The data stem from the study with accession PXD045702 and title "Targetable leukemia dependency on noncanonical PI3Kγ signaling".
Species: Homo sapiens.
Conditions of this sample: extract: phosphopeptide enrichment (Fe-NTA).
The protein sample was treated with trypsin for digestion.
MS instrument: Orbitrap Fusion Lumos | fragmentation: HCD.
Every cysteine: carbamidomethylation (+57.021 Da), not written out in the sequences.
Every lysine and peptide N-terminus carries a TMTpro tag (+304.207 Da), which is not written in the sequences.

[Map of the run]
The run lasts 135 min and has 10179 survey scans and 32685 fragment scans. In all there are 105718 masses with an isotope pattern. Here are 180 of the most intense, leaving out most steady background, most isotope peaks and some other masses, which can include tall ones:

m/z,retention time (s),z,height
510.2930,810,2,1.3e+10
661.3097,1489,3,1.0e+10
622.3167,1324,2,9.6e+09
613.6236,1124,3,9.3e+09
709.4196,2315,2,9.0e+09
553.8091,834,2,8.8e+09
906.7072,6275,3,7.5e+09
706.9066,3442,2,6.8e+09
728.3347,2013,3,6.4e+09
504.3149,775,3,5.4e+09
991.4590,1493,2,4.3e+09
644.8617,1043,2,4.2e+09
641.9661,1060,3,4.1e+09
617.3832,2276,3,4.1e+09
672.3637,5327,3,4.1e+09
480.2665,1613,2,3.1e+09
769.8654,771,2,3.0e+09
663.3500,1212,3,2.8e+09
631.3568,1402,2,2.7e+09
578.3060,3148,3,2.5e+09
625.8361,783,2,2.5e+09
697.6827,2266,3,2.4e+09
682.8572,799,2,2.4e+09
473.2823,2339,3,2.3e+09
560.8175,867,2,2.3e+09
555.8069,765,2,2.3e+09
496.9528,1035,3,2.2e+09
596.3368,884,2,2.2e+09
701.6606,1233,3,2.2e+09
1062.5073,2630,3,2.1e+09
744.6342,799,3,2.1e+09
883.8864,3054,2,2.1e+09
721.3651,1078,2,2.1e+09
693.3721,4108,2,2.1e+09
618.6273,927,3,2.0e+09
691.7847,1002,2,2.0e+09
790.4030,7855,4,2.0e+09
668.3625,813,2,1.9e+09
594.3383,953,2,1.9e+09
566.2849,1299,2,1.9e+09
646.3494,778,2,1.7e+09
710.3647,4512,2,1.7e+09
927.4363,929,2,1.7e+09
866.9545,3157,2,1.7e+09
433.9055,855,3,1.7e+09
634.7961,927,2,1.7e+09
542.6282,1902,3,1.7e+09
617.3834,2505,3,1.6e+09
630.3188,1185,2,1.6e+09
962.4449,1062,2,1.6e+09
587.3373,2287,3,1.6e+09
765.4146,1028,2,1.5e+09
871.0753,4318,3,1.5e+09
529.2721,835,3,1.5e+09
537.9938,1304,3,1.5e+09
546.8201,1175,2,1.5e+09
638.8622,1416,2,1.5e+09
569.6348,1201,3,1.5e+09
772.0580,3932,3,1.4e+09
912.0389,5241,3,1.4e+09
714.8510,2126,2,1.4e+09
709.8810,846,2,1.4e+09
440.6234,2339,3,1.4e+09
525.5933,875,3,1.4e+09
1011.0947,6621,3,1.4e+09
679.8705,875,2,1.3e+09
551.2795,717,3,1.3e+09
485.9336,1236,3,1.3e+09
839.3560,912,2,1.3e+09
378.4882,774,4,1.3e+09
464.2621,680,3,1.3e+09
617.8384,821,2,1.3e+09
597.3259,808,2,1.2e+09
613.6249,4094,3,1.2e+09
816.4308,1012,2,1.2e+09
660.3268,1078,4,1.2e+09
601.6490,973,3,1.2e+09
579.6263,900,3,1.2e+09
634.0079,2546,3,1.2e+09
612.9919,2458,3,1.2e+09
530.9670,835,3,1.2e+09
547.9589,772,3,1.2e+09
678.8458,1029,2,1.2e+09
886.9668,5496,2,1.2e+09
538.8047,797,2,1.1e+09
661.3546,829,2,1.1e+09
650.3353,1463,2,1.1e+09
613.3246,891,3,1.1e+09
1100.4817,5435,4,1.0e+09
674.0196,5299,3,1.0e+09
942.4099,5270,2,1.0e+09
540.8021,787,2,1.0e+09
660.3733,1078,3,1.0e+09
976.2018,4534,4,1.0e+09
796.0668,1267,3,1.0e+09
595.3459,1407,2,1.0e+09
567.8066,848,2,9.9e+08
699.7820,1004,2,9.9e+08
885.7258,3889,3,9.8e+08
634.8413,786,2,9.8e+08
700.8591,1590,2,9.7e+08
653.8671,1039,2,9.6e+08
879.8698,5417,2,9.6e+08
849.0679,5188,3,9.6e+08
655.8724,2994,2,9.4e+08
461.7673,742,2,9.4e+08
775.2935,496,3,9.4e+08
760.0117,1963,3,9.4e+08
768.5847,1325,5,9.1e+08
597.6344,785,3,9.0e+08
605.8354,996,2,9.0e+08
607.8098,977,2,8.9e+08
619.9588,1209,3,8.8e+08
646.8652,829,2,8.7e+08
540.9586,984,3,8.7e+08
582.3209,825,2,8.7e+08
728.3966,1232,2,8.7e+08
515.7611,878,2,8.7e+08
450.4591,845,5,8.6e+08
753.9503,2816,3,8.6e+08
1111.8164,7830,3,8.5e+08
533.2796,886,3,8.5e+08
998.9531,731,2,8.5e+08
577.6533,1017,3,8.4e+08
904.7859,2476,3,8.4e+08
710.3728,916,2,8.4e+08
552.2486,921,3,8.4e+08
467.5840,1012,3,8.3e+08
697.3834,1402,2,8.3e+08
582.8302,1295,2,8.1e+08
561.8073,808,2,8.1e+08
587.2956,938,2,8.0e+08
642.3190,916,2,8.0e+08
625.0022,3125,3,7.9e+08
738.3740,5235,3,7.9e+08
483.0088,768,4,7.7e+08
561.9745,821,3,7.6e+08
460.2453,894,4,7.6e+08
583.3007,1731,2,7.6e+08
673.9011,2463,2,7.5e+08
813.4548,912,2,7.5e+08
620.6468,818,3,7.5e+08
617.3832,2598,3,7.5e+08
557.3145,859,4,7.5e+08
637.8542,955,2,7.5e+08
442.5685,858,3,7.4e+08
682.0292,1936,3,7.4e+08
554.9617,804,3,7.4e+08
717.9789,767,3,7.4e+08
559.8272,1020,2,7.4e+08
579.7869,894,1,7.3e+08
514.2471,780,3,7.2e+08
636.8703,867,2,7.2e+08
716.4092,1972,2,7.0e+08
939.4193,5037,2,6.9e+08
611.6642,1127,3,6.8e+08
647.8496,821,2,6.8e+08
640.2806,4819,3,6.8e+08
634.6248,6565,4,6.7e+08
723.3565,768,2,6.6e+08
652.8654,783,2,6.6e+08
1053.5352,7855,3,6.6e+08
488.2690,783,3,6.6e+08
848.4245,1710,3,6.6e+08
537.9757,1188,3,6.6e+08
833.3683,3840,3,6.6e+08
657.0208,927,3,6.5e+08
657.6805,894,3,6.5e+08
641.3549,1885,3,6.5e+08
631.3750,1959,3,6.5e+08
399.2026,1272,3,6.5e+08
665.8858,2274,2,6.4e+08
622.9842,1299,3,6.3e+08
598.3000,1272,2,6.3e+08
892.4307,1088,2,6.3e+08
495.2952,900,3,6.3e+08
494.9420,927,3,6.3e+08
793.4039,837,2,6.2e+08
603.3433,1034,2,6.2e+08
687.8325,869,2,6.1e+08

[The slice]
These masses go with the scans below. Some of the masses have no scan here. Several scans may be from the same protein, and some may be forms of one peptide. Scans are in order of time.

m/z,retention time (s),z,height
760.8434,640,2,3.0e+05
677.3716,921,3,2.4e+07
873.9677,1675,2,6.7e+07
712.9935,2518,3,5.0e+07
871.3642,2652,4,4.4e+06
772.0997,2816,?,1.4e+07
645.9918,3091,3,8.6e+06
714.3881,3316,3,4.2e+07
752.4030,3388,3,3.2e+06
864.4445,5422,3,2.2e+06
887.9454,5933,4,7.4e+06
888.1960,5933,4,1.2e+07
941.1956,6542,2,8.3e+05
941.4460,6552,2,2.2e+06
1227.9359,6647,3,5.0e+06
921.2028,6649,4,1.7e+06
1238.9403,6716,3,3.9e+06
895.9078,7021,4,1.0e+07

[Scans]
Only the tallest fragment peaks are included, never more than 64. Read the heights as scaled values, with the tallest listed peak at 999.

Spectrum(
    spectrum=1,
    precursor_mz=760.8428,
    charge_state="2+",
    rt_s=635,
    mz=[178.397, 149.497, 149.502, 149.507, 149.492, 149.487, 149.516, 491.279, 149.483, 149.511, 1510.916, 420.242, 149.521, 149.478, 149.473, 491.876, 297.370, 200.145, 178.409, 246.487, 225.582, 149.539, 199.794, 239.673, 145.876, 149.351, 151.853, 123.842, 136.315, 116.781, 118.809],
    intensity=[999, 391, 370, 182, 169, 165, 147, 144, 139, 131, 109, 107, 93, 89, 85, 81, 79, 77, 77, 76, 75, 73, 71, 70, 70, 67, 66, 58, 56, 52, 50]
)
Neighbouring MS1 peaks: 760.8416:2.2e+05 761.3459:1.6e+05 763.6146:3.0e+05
Best candidate: unidentified

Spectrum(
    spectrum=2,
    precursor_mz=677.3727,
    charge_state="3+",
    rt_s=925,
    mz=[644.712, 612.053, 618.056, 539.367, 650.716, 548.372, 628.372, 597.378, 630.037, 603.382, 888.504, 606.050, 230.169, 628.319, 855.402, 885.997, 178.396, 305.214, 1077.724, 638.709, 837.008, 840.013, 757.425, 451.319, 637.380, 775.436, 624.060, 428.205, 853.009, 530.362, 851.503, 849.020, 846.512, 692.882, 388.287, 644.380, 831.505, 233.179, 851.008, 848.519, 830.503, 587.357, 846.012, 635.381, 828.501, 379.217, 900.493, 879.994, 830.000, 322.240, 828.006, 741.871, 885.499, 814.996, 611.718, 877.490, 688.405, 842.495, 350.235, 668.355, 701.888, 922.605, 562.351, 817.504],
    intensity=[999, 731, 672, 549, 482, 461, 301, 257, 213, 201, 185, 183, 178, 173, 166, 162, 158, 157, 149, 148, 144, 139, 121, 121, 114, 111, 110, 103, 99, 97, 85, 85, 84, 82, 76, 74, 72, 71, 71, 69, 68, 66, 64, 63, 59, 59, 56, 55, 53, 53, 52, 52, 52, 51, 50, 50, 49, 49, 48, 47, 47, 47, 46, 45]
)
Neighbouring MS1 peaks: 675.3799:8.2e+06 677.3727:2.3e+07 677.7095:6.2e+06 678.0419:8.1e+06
Best candidate: GRS[Phospho]TS[Phospho]PKPK (prob. 90%) or GRST[Phospho]S[Phospho]PKPK (prob. 5%)
The fragments leave the site open.
Fragment assignments for the leading candidate:
305.214 whole tag
428.205 b(5)-H3PO4^2+
451.319 y(1)
530.362 y(2)-H2O
539.367 y(4)^2+
548.372 y(2)
587.357 b(3)-H3PO4
644.712 prec-H3PO4^3+
688.405 b(4)-H3PO4
692.882 b(7)-H3PO4^2+
741.871 b(7)^2+
855.402 b(5)-H3PO4
1077.724 y(4)

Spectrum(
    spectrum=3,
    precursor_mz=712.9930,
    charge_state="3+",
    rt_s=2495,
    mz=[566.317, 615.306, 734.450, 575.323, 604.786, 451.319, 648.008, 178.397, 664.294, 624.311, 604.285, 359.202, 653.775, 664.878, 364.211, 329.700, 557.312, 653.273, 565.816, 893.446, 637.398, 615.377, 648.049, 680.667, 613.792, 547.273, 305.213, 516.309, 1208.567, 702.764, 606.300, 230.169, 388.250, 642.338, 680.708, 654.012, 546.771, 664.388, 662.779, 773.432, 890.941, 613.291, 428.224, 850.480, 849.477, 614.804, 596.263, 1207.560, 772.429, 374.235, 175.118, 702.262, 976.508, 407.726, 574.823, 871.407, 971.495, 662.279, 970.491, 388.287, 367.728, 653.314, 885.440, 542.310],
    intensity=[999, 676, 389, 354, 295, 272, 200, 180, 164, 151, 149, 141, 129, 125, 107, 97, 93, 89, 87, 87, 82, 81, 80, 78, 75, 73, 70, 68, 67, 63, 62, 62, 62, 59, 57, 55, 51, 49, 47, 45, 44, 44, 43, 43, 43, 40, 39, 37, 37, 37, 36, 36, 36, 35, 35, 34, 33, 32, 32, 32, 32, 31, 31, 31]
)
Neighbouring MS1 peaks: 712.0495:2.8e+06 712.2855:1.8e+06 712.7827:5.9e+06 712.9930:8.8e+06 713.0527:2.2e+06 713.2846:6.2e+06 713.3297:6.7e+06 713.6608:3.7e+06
Best candidate: RQS[Phospho]S[Phospho]SYDDPWK (prob. 35%) or RQS[Phospho]SS[Phospho]YDDPWK (prob. 30%) or RQS[Phospho]SSY[Phospho]DDPWK (prob. 15%)
The fragments leave the site open.
Fragment assignments for the leading candidate:
305.213 whole tag
329.700 b(3)-H3PO4^2+
367.728 y(3)^2+
451.319 y(1)
637.398 y(2)
653.273 b(8)-H3PO4^2+
653.775 b(8)-H3PO4^2+ 13C
702.262 b(8)^2+
734.450 y(3)
849.477 y(4)
850.480 y(4) 13C

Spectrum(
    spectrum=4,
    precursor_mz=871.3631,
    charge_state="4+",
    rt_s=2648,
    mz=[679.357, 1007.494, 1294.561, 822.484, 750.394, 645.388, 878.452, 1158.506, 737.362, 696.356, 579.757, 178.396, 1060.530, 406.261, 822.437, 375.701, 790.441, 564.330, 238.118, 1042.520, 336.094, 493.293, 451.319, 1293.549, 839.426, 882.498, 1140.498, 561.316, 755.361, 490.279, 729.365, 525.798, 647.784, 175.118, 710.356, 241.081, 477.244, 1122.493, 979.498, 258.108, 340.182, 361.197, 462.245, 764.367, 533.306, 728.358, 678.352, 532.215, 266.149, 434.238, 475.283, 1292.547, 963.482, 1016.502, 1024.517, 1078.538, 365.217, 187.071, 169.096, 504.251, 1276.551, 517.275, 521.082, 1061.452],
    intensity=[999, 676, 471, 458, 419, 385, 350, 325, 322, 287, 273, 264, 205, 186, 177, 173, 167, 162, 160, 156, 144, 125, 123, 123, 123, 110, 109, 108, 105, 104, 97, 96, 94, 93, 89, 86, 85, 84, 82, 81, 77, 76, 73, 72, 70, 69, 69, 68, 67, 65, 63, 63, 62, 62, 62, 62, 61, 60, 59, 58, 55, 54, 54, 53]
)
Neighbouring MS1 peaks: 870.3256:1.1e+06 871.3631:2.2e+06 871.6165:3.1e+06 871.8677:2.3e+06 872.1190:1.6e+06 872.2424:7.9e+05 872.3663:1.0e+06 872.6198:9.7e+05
Best candidate: TSADAQEPAS[Phospho]PVVS[Phospho]PQQS[Phospho]PPTS[Phospho]PHTWR (prob. 90%) or TSADAQEPAS[Phospho]PVVS[Phospho]PQQS[Phospho]PPT[Phospho]SPHTWR (prob. 10%)
The fragments leave the site open.
Fragment assignments for the leading candidate:
169.096 internal-PA
175.118 y(1)
187.071 internal-AD
258.108 internal-QE
336.094 internal-PAS[Phospho]
361.197 y(2)
406.261 b(1)
462.245 y(3)
475.283 b(2)-H2O
493.293 b(2)
532.215 internal-PAS[Phospho]PV
564.330 b(3)
579.757 y(9)^2+
679.357 b(4)
696.356 y(5)
750.394 b(5)
878.452 b(6)
963.482 y(8)-H3PO4
979.498 a(7)
1007.494 b(7)
1060.530 y(9)-H3PO4
1061.452 y(8)
1140.498 y(9)-H2O
1158.506 y(9)

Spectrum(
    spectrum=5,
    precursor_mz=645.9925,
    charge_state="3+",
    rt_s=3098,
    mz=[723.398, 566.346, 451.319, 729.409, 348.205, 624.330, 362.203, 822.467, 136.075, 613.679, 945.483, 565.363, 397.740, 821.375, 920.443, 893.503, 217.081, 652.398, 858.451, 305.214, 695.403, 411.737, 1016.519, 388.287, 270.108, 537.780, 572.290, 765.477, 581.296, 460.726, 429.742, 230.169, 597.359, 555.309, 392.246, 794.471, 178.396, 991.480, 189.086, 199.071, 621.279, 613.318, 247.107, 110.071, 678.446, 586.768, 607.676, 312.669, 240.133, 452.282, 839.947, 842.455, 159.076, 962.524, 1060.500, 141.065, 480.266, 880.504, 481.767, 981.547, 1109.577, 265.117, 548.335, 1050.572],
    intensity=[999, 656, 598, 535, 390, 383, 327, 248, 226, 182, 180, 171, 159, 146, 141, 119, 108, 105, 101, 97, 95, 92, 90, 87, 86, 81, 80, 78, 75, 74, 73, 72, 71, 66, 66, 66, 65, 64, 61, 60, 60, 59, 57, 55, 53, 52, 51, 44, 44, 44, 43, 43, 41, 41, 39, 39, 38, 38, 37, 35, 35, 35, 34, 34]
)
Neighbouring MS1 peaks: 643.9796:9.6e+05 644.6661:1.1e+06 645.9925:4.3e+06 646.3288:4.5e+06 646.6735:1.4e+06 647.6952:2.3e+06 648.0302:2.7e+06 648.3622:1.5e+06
Best candidate: SYS[Phospho]VVASEYDK (prob. 99%)
Fragment assignments:
136.075 immonium Y
141.065 internal-AS-H2O
159.076 internal-AS
189.086 internal-SE-CO
199.071 internal-SE-H2O
217.081 internal-SE
305.214 whole tag
392.246 b(1)
451.319 y(1)
548.335 y(2)-H2O
555.309 b(2)
566.346 y(2)
624.330 b(3)-H3PO4
723.398 b(4)-H3PO4
729.409 y(3)
821.375 b(4)
822.467 b(5)-H3PO4
858.451 y(4)
893.503 b(6)-H3PO4
920.443 b(5)
945.483 y(5)
991.480 b(6)
1016.519 y(6)
1060.500 b(7)-H2O
1109.577 b(8)-H3PO4

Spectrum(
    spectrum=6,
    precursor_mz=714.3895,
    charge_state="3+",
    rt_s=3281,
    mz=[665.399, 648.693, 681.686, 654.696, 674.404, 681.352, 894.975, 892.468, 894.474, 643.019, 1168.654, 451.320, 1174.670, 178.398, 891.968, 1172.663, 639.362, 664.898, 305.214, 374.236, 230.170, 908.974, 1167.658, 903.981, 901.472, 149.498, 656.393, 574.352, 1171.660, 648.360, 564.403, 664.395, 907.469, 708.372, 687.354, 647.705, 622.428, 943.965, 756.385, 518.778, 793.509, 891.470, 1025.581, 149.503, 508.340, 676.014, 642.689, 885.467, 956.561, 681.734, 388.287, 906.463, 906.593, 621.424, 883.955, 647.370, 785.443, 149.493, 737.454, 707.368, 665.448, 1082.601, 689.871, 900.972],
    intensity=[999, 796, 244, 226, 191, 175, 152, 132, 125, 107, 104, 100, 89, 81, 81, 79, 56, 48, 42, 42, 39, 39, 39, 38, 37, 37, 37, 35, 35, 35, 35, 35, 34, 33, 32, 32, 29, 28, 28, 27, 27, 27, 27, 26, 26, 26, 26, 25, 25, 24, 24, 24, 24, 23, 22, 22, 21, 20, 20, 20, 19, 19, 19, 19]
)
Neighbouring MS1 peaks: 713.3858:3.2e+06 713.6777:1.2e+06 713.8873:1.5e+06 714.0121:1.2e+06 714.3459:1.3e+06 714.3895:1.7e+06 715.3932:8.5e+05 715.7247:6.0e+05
Best candidate: SLS[Phospho]PNHNTLQTLK (prob. 50%) or S[Phospho]LSPNHNTLQTLK (prob. 40%)
The fragments leave the site open.
Fragment assignments for the leading candidate:
305.214 whole tag
451.320 y(1)
518.778 b(7)-H3PO4^2+
564.403 y(2)
574.352 b(3)-H3PO4
665.448 y(3)
681.734 prec-H3PO4^3+
689.871 b(10)-H3PO4^2+
785.443 b(5)-H3PO4
793.509 y(4)
906.593 y(5)

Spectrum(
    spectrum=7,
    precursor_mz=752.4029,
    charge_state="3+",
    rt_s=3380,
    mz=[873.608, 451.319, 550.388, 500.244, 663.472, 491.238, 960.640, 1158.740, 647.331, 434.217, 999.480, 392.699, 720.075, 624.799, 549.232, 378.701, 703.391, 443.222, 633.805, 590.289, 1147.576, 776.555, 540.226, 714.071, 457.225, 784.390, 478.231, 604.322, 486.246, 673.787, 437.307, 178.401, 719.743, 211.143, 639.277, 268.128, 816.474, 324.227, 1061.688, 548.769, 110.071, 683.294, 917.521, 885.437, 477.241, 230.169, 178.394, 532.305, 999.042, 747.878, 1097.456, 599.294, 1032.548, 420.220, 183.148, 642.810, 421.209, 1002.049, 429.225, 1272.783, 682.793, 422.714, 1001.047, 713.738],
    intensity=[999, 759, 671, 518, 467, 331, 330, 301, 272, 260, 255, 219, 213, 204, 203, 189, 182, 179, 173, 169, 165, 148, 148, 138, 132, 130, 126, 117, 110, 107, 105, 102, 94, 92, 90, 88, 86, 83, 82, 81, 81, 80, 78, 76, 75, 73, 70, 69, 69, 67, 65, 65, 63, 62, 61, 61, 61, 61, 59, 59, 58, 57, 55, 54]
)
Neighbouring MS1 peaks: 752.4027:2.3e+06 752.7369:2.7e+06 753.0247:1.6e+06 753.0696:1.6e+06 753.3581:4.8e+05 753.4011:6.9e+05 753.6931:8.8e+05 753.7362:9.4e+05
Best candidate: TGS[Phospho]DHTNPTSPLLVK (prob. 50%) or T[Phospho]GSDHTNPTSPLLVK (prob. 45%)
The fragments leave the site open.
Fragment assignments for the leading candidate:
110.071 immonium H
183.148 internal-PL-CO
211.143 internal-PL
324.227 internal-PLL
392.699 b(5)-H3PO4^2+
437.307 y(5)^2+
443.222 b(6)-H3PO4^2+
451.319 y(1)
500.244 b(7)-H3PO4^2+
532.305 b(3)-H3PO4
540.226 b(7)-H2O^2+
548.769 b(8)-H3PO4^2+
549.232 b(7)^2+
550.388 y(2)
599.294 b(9)-H3PO4^2+
639.277 b(9)-H2O^2+
642.810 b(10)-H3PO4^2+
647.331 b(4)-H3PO4
663.472 y(3)
682.793 b(10)-H2O^2+
683.294 b(10)-H2O^2+ 13C
719.743 prec-H3PO4^3+
720.075 prec-H3PO4^3+ 13C
747.878 b(12)-H3PO4^2+
776.555 y(4)
784.390 b(5)-H3PO4
873.608 y(5)
885.437 b(6)-H3PO4
960.640 y(6)
999.480 b(7)-H3PO4
1061.688 y(7)
1097.456 b(7)
1158.740 y(8)
1272.783 y(9)

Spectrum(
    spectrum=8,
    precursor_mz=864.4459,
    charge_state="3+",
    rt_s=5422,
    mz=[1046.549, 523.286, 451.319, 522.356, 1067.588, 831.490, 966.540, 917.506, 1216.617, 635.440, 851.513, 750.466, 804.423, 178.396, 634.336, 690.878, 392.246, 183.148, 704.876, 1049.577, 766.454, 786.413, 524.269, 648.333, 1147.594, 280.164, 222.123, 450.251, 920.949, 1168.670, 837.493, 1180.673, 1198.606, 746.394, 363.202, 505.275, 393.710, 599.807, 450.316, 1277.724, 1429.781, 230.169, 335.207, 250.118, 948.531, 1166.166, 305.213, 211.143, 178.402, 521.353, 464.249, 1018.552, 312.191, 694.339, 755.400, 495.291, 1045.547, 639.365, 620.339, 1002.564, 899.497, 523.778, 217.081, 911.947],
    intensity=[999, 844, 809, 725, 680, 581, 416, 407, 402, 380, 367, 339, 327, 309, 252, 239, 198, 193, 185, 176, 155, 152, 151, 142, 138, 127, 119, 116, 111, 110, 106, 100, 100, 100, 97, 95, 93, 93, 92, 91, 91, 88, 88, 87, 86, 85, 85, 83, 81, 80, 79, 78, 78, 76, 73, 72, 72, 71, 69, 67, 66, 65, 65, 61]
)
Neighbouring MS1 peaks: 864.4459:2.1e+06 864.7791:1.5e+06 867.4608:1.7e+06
Best candidate: SMPPSLETS[Phospho]PITDTDLAK (prob. 99%)
Fragment assignments:
183.148 internal-PI-CO
211.143 internal-PI
217.081 internal-TD
305.213 whole tag
312.191 internal-PIT
392.246 b(1)
451.319 y(1)
495.291 a(2)
505.275 b(2)-H2O
522.356 y(2)
523.286 b(2)
524.269 internal-PPSLE
620.339 b(3)
635.440 y(3)
639.365 y(9)^2+
750.466 y(4)
786.413 b(5)-H2O
804.423 b(5)
851.513 y(5)
899.497 b(6)-H2O
917.506 b(6)
948.531 y(6)-H2O
966.540 y(6)
1018.552 a(7)
1046.549 b(7)
1049.577 y(7)-H2O
1067.588 y(7)
1147.594 b(8)
1180.673 y(8)
1216.617 b(9)-H3PO4
1277.724 y(9)

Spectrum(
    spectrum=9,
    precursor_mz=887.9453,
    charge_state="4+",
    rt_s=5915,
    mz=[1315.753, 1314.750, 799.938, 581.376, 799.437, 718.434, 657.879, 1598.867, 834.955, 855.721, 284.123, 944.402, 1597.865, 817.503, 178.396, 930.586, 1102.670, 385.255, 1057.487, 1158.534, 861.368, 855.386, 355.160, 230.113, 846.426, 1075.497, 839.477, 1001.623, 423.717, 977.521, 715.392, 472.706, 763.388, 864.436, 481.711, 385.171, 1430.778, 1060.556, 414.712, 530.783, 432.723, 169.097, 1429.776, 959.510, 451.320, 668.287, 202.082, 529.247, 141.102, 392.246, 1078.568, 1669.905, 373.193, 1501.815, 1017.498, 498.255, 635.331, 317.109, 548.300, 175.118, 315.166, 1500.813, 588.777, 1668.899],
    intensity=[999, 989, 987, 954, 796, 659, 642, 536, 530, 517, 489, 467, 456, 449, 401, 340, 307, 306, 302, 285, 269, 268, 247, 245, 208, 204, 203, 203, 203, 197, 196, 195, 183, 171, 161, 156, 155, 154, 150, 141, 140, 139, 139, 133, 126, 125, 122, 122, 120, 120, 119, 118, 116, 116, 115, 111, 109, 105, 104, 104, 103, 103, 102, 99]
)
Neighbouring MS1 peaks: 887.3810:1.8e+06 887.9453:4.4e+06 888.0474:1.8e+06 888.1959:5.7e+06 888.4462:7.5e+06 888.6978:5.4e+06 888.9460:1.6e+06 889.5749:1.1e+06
Best candidate: SS[Phospho]SSQTLTQFDSNIAPADPDTAIVHPVPIR (prob. 50%) or SSS[Phospho]SQTLTQFDSNIAPADPDTAIVHPVPIR (prob. 35%) or SSSS[Phospho]QTLTQFDSNIAPADPDTAIVHPVPIR (prob. 5%)
The fragments leave the site open.
Fragment assignments for the leading candidate:
141.102 internal-AP-CO
169.097 internal-AP
175.118 y(1)
202.082 internal-SN
230.113 internal-QT
284.123 internal-PAD
315.166 internal-SNI
317.109 internal-DSN
355.160 internal-APAD
385.171 internal-PDTA
385.255 y(3)
392.246 b(1)
498.255 internal-PDTAI
548.300 b(3)-H3PO4
581.376 y(5)
635.331 b(4)-H3PO4
657.879 y(12)^2+
715.392 y(13)^2+
718.434 y(6)
763.388 b(5)-H3PO4
799.437 y(15)^2+
799.938 y(15)^2+ 13C
817.503 y(7)
834.955 y(16)^2+
861.368 b(5)
864.436 b(6)-H3PO4
930.586 y(8)
944.402 b(6)-H2O
977.521 b(7)-H3PO4
1001.623 y(9)
1057.487 b(7)-H2O
1075.497 b(7)
1078.568 b(8)-H3PO4
1102.670 y(10)
1158.534 b(8)-H2O
1314.750 y(12)
1315.753 y(12) 13C
1429.776 y(13)
1430.778 y(13) 13C
1500.813 y(14)
1501.815 y(14) 13C
1597.865 y(15)
1598.867 y(15) 13C
1668.899 y(16)
1669.905 y(16) 13C

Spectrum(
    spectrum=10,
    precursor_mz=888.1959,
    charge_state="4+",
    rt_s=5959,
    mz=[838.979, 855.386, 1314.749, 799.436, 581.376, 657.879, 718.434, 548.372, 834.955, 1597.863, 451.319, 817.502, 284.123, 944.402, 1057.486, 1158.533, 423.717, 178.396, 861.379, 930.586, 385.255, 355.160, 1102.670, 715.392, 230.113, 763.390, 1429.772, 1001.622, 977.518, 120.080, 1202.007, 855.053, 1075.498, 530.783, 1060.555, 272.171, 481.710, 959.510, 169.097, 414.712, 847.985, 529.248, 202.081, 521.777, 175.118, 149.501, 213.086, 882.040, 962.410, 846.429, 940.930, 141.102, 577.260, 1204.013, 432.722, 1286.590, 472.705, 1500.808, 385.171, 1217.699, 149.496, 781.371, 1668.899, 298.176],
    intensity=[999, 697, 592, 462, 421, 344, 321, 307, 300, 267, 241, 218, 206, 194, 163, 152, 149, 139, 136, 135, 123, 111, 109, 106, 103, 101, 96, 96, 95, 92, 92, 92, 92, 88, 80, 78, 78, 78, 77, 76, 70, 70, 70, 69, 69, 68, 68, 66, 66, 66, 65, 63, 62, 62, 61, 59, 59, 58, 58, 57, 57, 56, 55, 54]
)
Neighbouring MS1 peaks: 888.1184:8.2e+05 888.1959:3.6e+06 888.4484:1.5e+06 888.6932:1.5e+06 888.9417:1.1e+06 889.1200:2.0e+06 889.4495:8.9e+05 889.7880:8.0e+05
Best candidate: SS[Phospho]SSQTLTQFDSNIAPADPDTAIVHPVPIR picked at isotope +1 (prob. 35%) or S[Phospho]SSSQTLTQFDSNIAPADPDTAIVHPVPIR picked at isotope +1 (prob. 30%) or SSS[Phospho]SQTLTQFDSNIAPADPDTAIVHPVPIR picked at isotope +1 (prob. 20%) or SSSS[Phospho]QTLTQFDSNIAPADPDTAIVHPVPIR picked at isotope +1 (prob. 10%)
The fragments leave the site open.
Fragment assignments for the leading candidate:
120.080 immonium F
141.102 internal-AP-CO
169.097 internal-AP
175.118 y(1)
202.081 internal-SN
213.086 internal-DP
230.113 internal-QT
284.123 internal-PAD
355.160 internal-APAD
385.171 internal-PDTA
385.255 y(3)
581.376 y(5)
657.879 y(12)^2+
715.392 y(13)^2+
718.434 y(6)
763.390 b(5)-H3PO4
799.436 y(15)^2+
817.502 y(7)
834.955 y(16)^2+
930.586 y(8)
944.402 b(6)-H2O
962.410 b(6)
977.518 b(7)-H3PO4
1001.622 y(9)
1057.486 b(7)-H2O
1075.498 b(7)
1102.670 y(10)
1158.533 b(8)-H2O
1217.699 y(11)
1286.590 b(9)-H2O
1314.749 y(12)
1429.772 y(13)
1500.808 y(14)
1597.863 y(15)
1668.899 y(16)

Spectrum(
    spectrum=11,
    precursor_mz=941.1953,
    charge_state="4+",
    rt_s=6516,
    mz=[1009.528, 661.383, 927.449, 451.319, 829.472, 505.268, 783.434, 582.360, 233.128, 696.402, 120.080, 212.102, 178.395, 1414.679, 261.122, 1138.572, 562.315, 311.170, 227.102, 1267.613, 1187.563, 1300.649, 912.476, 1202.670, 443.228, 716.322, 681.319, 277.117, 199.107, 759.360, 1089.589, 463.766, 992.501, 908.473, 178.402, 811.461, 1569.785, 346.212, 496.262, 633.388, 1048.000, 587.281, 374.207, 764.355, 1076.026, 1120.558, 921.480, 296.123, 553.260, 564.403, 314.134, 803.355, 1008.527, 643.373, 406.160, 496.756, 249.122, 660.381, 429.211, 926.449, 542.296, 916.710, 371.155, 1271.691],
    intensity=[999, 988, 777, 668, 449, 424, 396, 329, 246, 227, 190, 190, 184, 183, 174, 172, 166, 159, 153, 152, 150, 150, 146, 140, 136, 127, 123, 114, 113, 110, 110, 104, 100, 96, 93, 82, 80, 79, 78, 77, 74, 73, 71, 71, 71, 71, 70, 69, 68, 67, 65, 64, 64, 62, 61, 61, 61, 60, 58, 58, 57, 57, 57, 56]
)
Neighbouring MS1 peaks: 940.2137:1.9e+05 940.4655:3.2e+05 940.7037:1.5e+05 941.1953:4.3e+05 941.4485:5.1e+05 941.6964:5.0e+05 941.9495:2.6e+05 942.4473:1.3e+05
Best candidate: STS[Phospho]VPAPYISVT[Phospho]PDASPNVFEEPESNMK (prob. 25%) or S[Phospho]TSVPAPYISVT[Phospho]PDASPNVFEEPESNMK (prob. 25%) or S[Phospho]TSVPAPYIS[Phospho]VTPDASPNVFEEPESNMK (prob. 15%) or STS[Phospho]VPAPYIS[Phospho]VTPDASPNVFEEPESNMK (prob. 10%)
The fragments leave the site open.
Fragment assignments for the leading candidate:
120.080 immonium F
199.107 internal-EP-CO
212.102 internal-PN
227.102 internal-EP
233.128 internal-PY-CO
249.122 internal-FE-CO
261.122 internal-PY
277.117 internal-FE
296.123 internal-PES-H2O
311.170 internal-PNV
314.134 internal-PES
371.155 internal-PDAS
374.207 internal-PYI
406.160 internal-FEE
429.211 internal-PAPY
451.319 y(1)
496.262 y(6)-H2O^2+
496.756 y(6)-NH3^2+
505.268 y(6)^2+
542.296 internal-PAPYI
562.315 b(3)-H3PO4
582.360 y(2)
587.281 internal-PNVFE
661.383 b(4)-H3PO4
696.402 y(3)
716.322 internal-PNVFEE
759.360 b(4)
783.434 y(4)
829.472 b(6)-H3PO4
912.476 y(5)
927.449 b(6)
992.501 y(6)-NH3
1009.528 y(6)
1048.000 y(16)^2+
1089.589 b(8)-H3PO4
1120.558 y(7)-H2O
1138.572 y(7)
1187.563 b(8)
1202.670 b(9)-H3PO4
1267.613 y(8)
1300.649 b(9)
1414.679 y(9)
1569.785 b(12)-H3PO4

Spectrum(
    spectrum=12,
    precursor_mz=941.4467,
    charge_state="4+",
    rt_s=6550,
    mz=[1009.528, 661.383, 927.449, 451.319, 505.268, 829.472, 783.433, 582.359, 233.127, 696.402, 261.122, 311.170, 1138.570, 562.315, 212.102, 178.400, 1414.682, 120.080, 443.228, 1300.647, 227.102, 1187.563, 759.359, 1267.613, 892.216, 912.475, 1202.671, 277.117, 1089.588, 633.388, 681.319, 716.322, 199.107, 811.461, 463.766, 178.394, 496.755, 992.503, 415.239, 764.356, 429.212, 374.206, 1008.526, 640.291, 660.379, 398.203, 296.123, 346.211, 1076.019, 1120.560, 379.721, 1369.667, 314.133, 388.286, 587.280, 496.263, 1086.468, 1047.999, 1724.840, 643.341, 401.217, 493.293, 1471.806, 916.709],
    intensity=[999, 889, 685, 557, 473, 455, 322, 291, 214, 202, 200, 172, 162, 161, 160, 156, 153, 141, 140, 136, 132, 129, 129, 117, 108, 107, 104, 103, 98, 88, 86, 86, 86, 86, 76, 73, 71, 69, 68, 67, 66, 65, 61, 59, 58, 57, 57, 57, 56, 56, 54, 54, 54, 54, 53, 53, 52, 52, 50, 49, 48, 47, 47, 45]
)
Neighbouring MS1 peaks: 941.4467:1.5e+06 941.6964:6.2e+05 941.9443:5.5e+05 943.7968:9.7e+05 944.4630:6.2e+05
Best candidate: STS[Phospho]VPAPYIS[Phospho]VTPDASPNVFEEPESNMK picked at isotope +1 (prob. 40%) or STS[Phospho]VPAPYISVT[Phospho]PDASPNVFEEPESNMK picked at isotope +1 (prob. 40%) or STS[Phospho]VPAPYISVTPDAS[Phospho]PNVFEEPESNMK picked at isotope +1 (prob. 10%)
The fragments leave the site open.
Fragment assignments for the leading candidate:
120.080 immonium F
199.107 internal-TP
212.102 internal-PN
227.102 internal-EP
233.127 internal-PY-CO
261.122 internal-PY
277.117 internal-FE
296.123 internal-TPD-H2O
311.170 internal-PNV
314.133 internal-TPD
374.206 internal-PYI
398.203 internal-SPNV
429.212 internal-PAPY
451.319 y(1)
493.293 b(2)
496.263 y(6)-H2O^2+
496.755 y(6)-NH3^2+
505.268 y(6)^2+
562.315 b(3)-H3PO4
582.359 y(2)
587.280 internal-PNVFE
661.383 b(4)-H3PO4
696.402 y(3)
716.322 internal-PNVFEE
759.359 b(4)
783.433 y(4)
829.472 b(6)-H3PO4
912.475 y(5)
927.449 b(6)
992.503 y(6)-NH3
1009.528 y(6)
1047.999 y(16)^2+
1089.588 b(8)-H3PO4
1120.560 y(7)-H2O
1138.570 y(7)
1187.563 b(8)
1202.671 b(9)-H3PO4
1267.613 y(8)
1300.647 b(9)
1369.667 b(10)-H3PO4
1414.682 y(9)
1724.840 y(12)

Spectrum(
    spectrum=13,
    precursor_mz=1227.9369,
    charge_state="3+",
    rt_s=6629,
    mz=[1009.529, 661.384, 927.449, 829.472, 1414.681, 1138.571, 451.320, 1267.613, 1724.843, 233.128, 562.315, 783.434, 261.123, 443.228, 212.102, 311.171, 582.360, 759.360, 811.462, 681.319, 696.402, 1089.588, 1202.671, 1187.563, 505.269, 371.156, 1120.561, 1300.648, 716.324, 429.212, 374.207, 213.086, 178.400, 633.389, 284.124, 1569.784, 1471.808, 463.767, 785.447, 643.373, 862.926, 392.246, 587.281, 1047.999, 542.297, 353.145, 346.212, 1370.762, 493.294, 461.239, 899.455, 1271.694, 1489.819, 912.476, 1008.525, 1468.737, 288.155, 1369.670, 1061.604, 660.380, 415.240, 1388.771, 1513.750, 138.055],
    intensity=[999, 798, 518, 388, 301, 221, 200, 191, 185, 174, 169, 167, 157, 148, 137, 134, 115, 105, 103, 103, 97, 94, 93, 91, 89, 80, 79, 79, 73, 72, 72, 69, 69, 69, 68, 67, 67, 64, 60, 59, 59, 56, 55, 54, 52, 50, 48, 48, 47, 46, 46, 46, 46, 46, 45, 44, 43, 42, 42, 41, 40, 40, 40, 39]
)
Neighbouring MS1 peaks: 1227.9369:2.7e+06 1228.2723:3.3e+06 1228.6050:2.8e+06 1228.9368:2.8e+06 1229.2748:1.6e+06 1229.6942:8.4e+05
Best candidate: STS[Phospho]VPAPYISVTPDASPNVFEEPESNMK (prob. 95%)
Fragment assignments:
212.102 internal-PN
213.086 internal-PD
233.128 internal-PY-CO
261.123 internal-PY
284.124 internal-PDA
288.155 internal-SVT
311.171 internal-PNV
371.156 internal-PDAS
374.207 internal-PYI
392.246 b(1)
429.212 internal-PAPY
451.320 y(1)
461.239 internal-PYIS
493.294 b(2)
505.269 y(6)^2+
542.297 internal-PAPYI
562.315 b(3)-H3PO4
582.360 y(2)
587.281 internal-PNVFE
661.384 b(4)-H3PO4
696.402 y(3)
716.324 internal-PNVFEE
759.360 b(4)
783.434 y(4)
829.472 b(6)-H3PO4
862.926 y(12)^2+
899.455 a(6)
912.476 y(5)
927.449 b(6)
1009.529 y(6)
1047.999 y(16)^2+
1089.588 b(8)-H3PO4
1120.561 y(7)-H2O
1138.571 y(7)
1187.563 b(8)
1202.671 b(9)-H3PO4
1267.613 y(8)
1300.648 b(9)
1369.670 b(10)-H2O
1388.771 b(11)-H3PO4
1414.681 y(9)
1468.737 b(11)-H2O
1489.819 b(12)-H3PO4
1513.750 y(10)
1569.784 b(12)-H2O
1724.843 y(12)

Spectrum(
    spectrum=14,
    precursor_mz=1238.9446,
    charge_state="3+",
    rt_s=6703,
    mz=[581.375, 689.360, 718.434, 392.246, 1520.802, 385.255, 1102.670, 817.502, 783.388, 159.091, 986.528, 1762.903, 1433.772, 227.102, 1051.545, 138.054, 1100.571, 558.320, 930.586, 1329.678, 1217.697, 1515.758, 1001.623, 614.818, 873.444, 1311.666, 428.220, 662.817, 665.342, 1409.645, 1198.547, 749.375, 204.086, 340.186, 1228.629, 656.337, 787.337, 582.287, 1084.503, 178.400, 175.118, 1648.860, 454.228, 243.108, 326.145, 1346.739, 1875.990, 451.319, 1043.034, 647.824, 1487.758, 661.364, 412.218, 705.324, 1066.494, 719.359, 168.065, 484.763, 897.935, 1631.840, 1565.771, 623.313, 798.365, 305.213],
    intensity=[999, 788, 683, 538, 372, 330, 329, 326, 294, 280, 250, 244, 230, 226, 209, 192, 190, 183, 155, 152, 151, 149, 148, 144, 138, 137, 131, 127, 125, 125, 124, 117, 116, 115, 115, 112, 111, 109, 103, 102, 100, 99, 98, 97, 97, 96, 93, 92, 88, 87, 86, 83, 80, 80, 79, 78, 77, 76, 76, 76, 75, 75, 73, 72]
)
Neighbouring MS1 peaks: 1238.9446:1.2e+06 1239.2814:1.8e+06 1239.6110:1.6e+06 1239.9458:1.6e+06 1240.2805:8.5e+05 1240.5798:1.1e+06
Best candidate: SPS[Phospho]MPSLNQTWPELNQSSEDTAIVHPVPIR (prob. 90%) or S[Phospho]PSMPSLNQTWPELNQSSEDTAIVHPVPIR (prob. 10%)
The fragments leave the site open.
Fragment assignments for the leading candidate:
159.091 immonium W
175.118 y(1)
227.102 internal-PE
243.108 internal-NQ
305.213 whole tag
340.186 internal-PEL
385.255 y(3)
392.246 b(1)
412.218 internal-PSLN
454.228 internal-PELN
558.320 b(3)-H3PO4
581.375 y(5)
582.287 internal-PELNQ
689.360 b(4)-H3PO4
718.434 y(6)
787.337 b(4)
817.502 y(7)
873.444 b(6)-H3PO4
930.586 y(8)
986.528 b(7)-H3PO4
1001.623 y(9)
1043.034 y(19)-NH3^2+
1051.545 y(19)^2+
1066.494 b(7)-H2O
1084.503 b(7)
1100.571 b(8)-H3PO4
1102.670 y(10)
1198.547 b(8)
1217.697 y(11)
1228.629 b(9)-H3PO4
1329.678 b(10)-H3PO4
1346.739 y(12)
1409.645 b(10)-H2O
1433.772 y(13)
1515.758 b(11)-H3PO4
1520.802 y(14)
1631.840 y(15)-NH3
1648.860 y(15)
1762.903 y(16)
1875.990 y(17)

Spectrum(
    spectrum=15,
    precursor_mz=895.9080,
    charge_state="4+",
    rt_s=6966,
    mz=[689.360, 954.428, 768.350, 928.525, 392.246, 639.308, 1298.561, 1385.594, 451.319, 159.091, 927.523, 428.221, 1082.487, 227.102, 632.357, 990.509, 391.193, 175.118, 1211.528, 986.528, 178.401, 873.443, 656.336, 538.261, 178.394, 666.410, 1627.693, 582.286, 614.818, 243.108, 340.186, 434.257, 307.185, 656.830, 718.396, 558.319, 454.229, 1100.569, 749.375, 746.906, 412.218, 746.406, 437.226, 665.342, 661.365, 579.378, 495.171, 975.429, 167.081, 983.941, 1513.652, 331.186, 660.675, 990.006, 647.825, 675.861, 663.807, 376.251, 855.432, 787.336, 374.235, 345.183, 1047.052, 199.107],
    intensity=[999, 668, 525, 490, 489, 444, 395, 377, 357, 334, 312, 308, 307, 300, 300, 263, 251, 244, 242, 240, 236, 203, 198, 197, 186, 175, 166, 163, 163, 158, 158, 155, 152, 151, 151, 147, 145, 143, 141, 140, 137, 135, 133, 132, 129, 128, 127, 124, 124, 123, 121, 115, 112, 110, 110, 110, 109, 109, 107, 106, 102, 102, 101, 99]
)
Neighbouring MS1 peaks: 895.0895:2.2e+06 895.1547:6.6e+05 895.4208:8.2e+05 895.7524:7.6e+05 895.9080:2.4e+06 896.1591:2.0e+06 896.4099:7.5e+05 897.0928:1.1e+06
Best candidate: SPS[Phospho]MPSLNQTWPELNQSSEQWETFSER picked at isotope +1 (prob. 85%) or S[Phospho]PSMPSLNQTWPELNQSSEQWETFSER picked at isotope +1 (prob. 15%)
The fragments leave the site open.
Fragment assignments for the leading candidate:
159.091 immonium W
175.118 y(1)
199.107 internal-PE-CO
227.102 internal-PE
243.108 internal-NQ
340.186 internal-PEL
391.193 y(3)
392.246 b(1)
412.218 internal-PSLN
454.229 internal-PELN
538.261 y(4)
558.319 b(3)-H3PO4
582.286 internal-PELNQ
639.308 y(5)
689.360 b(4)-H3PO4
768.350 y(6)
787.336 b(4)
873.443 b(6)-H3PO4
954.428 y(7)
975.429 y(16)-NH3^2+
983.941 y(16)^2+
986.528 b(7)-H3PO4
1082.487 y(8)
1100.569 b(8)-H3PO4
1211.528 y(9)
1298.561 y(10)
1385.594 y(11)
1513.652 y(12)
1627.693 y(13)

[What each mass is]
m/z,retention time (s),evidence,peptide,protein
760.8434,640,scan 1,no label,-
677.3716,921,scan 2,GRS[Phospho]TS[Phospho]PKPK (site uncertain),MYCBP2
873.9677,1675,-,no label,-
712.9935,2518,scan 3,RQS[Phospho]S[Phospho]SYDDPWK (site uncertain),REPS1
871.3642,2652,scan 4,TSADAQEPAS[Phospho]PVVS[Phospho]PQQS[Phospho]PPTS[Phospho]PHTWR (site uncertain),REPS1
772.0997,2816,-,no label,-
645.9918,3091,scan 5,SYS[Phospho]VVASEYDK,MYCBP2
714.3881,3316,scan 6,SLS[Phospho]PNHNTLQTLK (site uncertain),MYCBP2
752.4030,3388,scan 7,TGS[Phospho]DHTNPTSPLLVK (site uncertain),REPS1
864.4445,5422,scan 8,SMPPSLETS[Phospho]PITDTDLAK,MYCBP2
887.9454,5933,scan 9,SS[Phospho]SSQTLTQFDSNIAPADPDTAIVHPVPIR (site uncertain),REPS1
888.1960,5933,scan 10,SS[Phospho]SSQTLTQFDSNIAPADPDTAIVHPVPIR picked at isotope +1 (site uncertain),REPS1
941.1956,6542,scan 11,STS[Phospho]VPAPYISVT[Phospho]PDASPNVFEEPESNMK (only a guess),"MYCBP2, if the peptide is right"
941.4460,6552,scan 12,STS[Phospho]VPAPYIS[Phospho]VTPDASPNVFEEPESNMK picked at isotope +1 (site uncertain),MYCBP2
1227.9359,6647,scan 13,STS[Phospho]VPAPYISVTPDASPNVFEEPESNMK,MYCBP2
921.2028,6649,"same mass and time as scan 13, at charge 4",STS[Phospho]VPAPYISVTPDASPNVFEEPESNMK,MYCBP2
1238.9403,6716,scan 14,SPS[Phospho]MPSLNQTWPELNQSSEDTAIVHPVPIR (site uncertain),a variant or close relative of REPS1
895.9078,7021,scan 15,SPS[Phospho]MPSLNQTWPELNQSSEQWETFSER picked at isotope +1 (site uncertain),REPS1

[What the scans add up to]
- Scans 2, 5, 6, 8, 12 and 13: 5 peptides of E3 ubiquitin-protein ligase MYCBP2 (MYCBP2, O75592). These scans cover residues 2787-2799, 2894-2902, 3424-3469 and 3476-3486 of its 4678 residues. Scan 11 may belong here too.
- Scans 3, 4, 7, 9, 10, 14 and 15: 6 peptides of RalBP1-associated Eps domain-containing protein 1 (REPS1, Q96D71) or of its close relatives.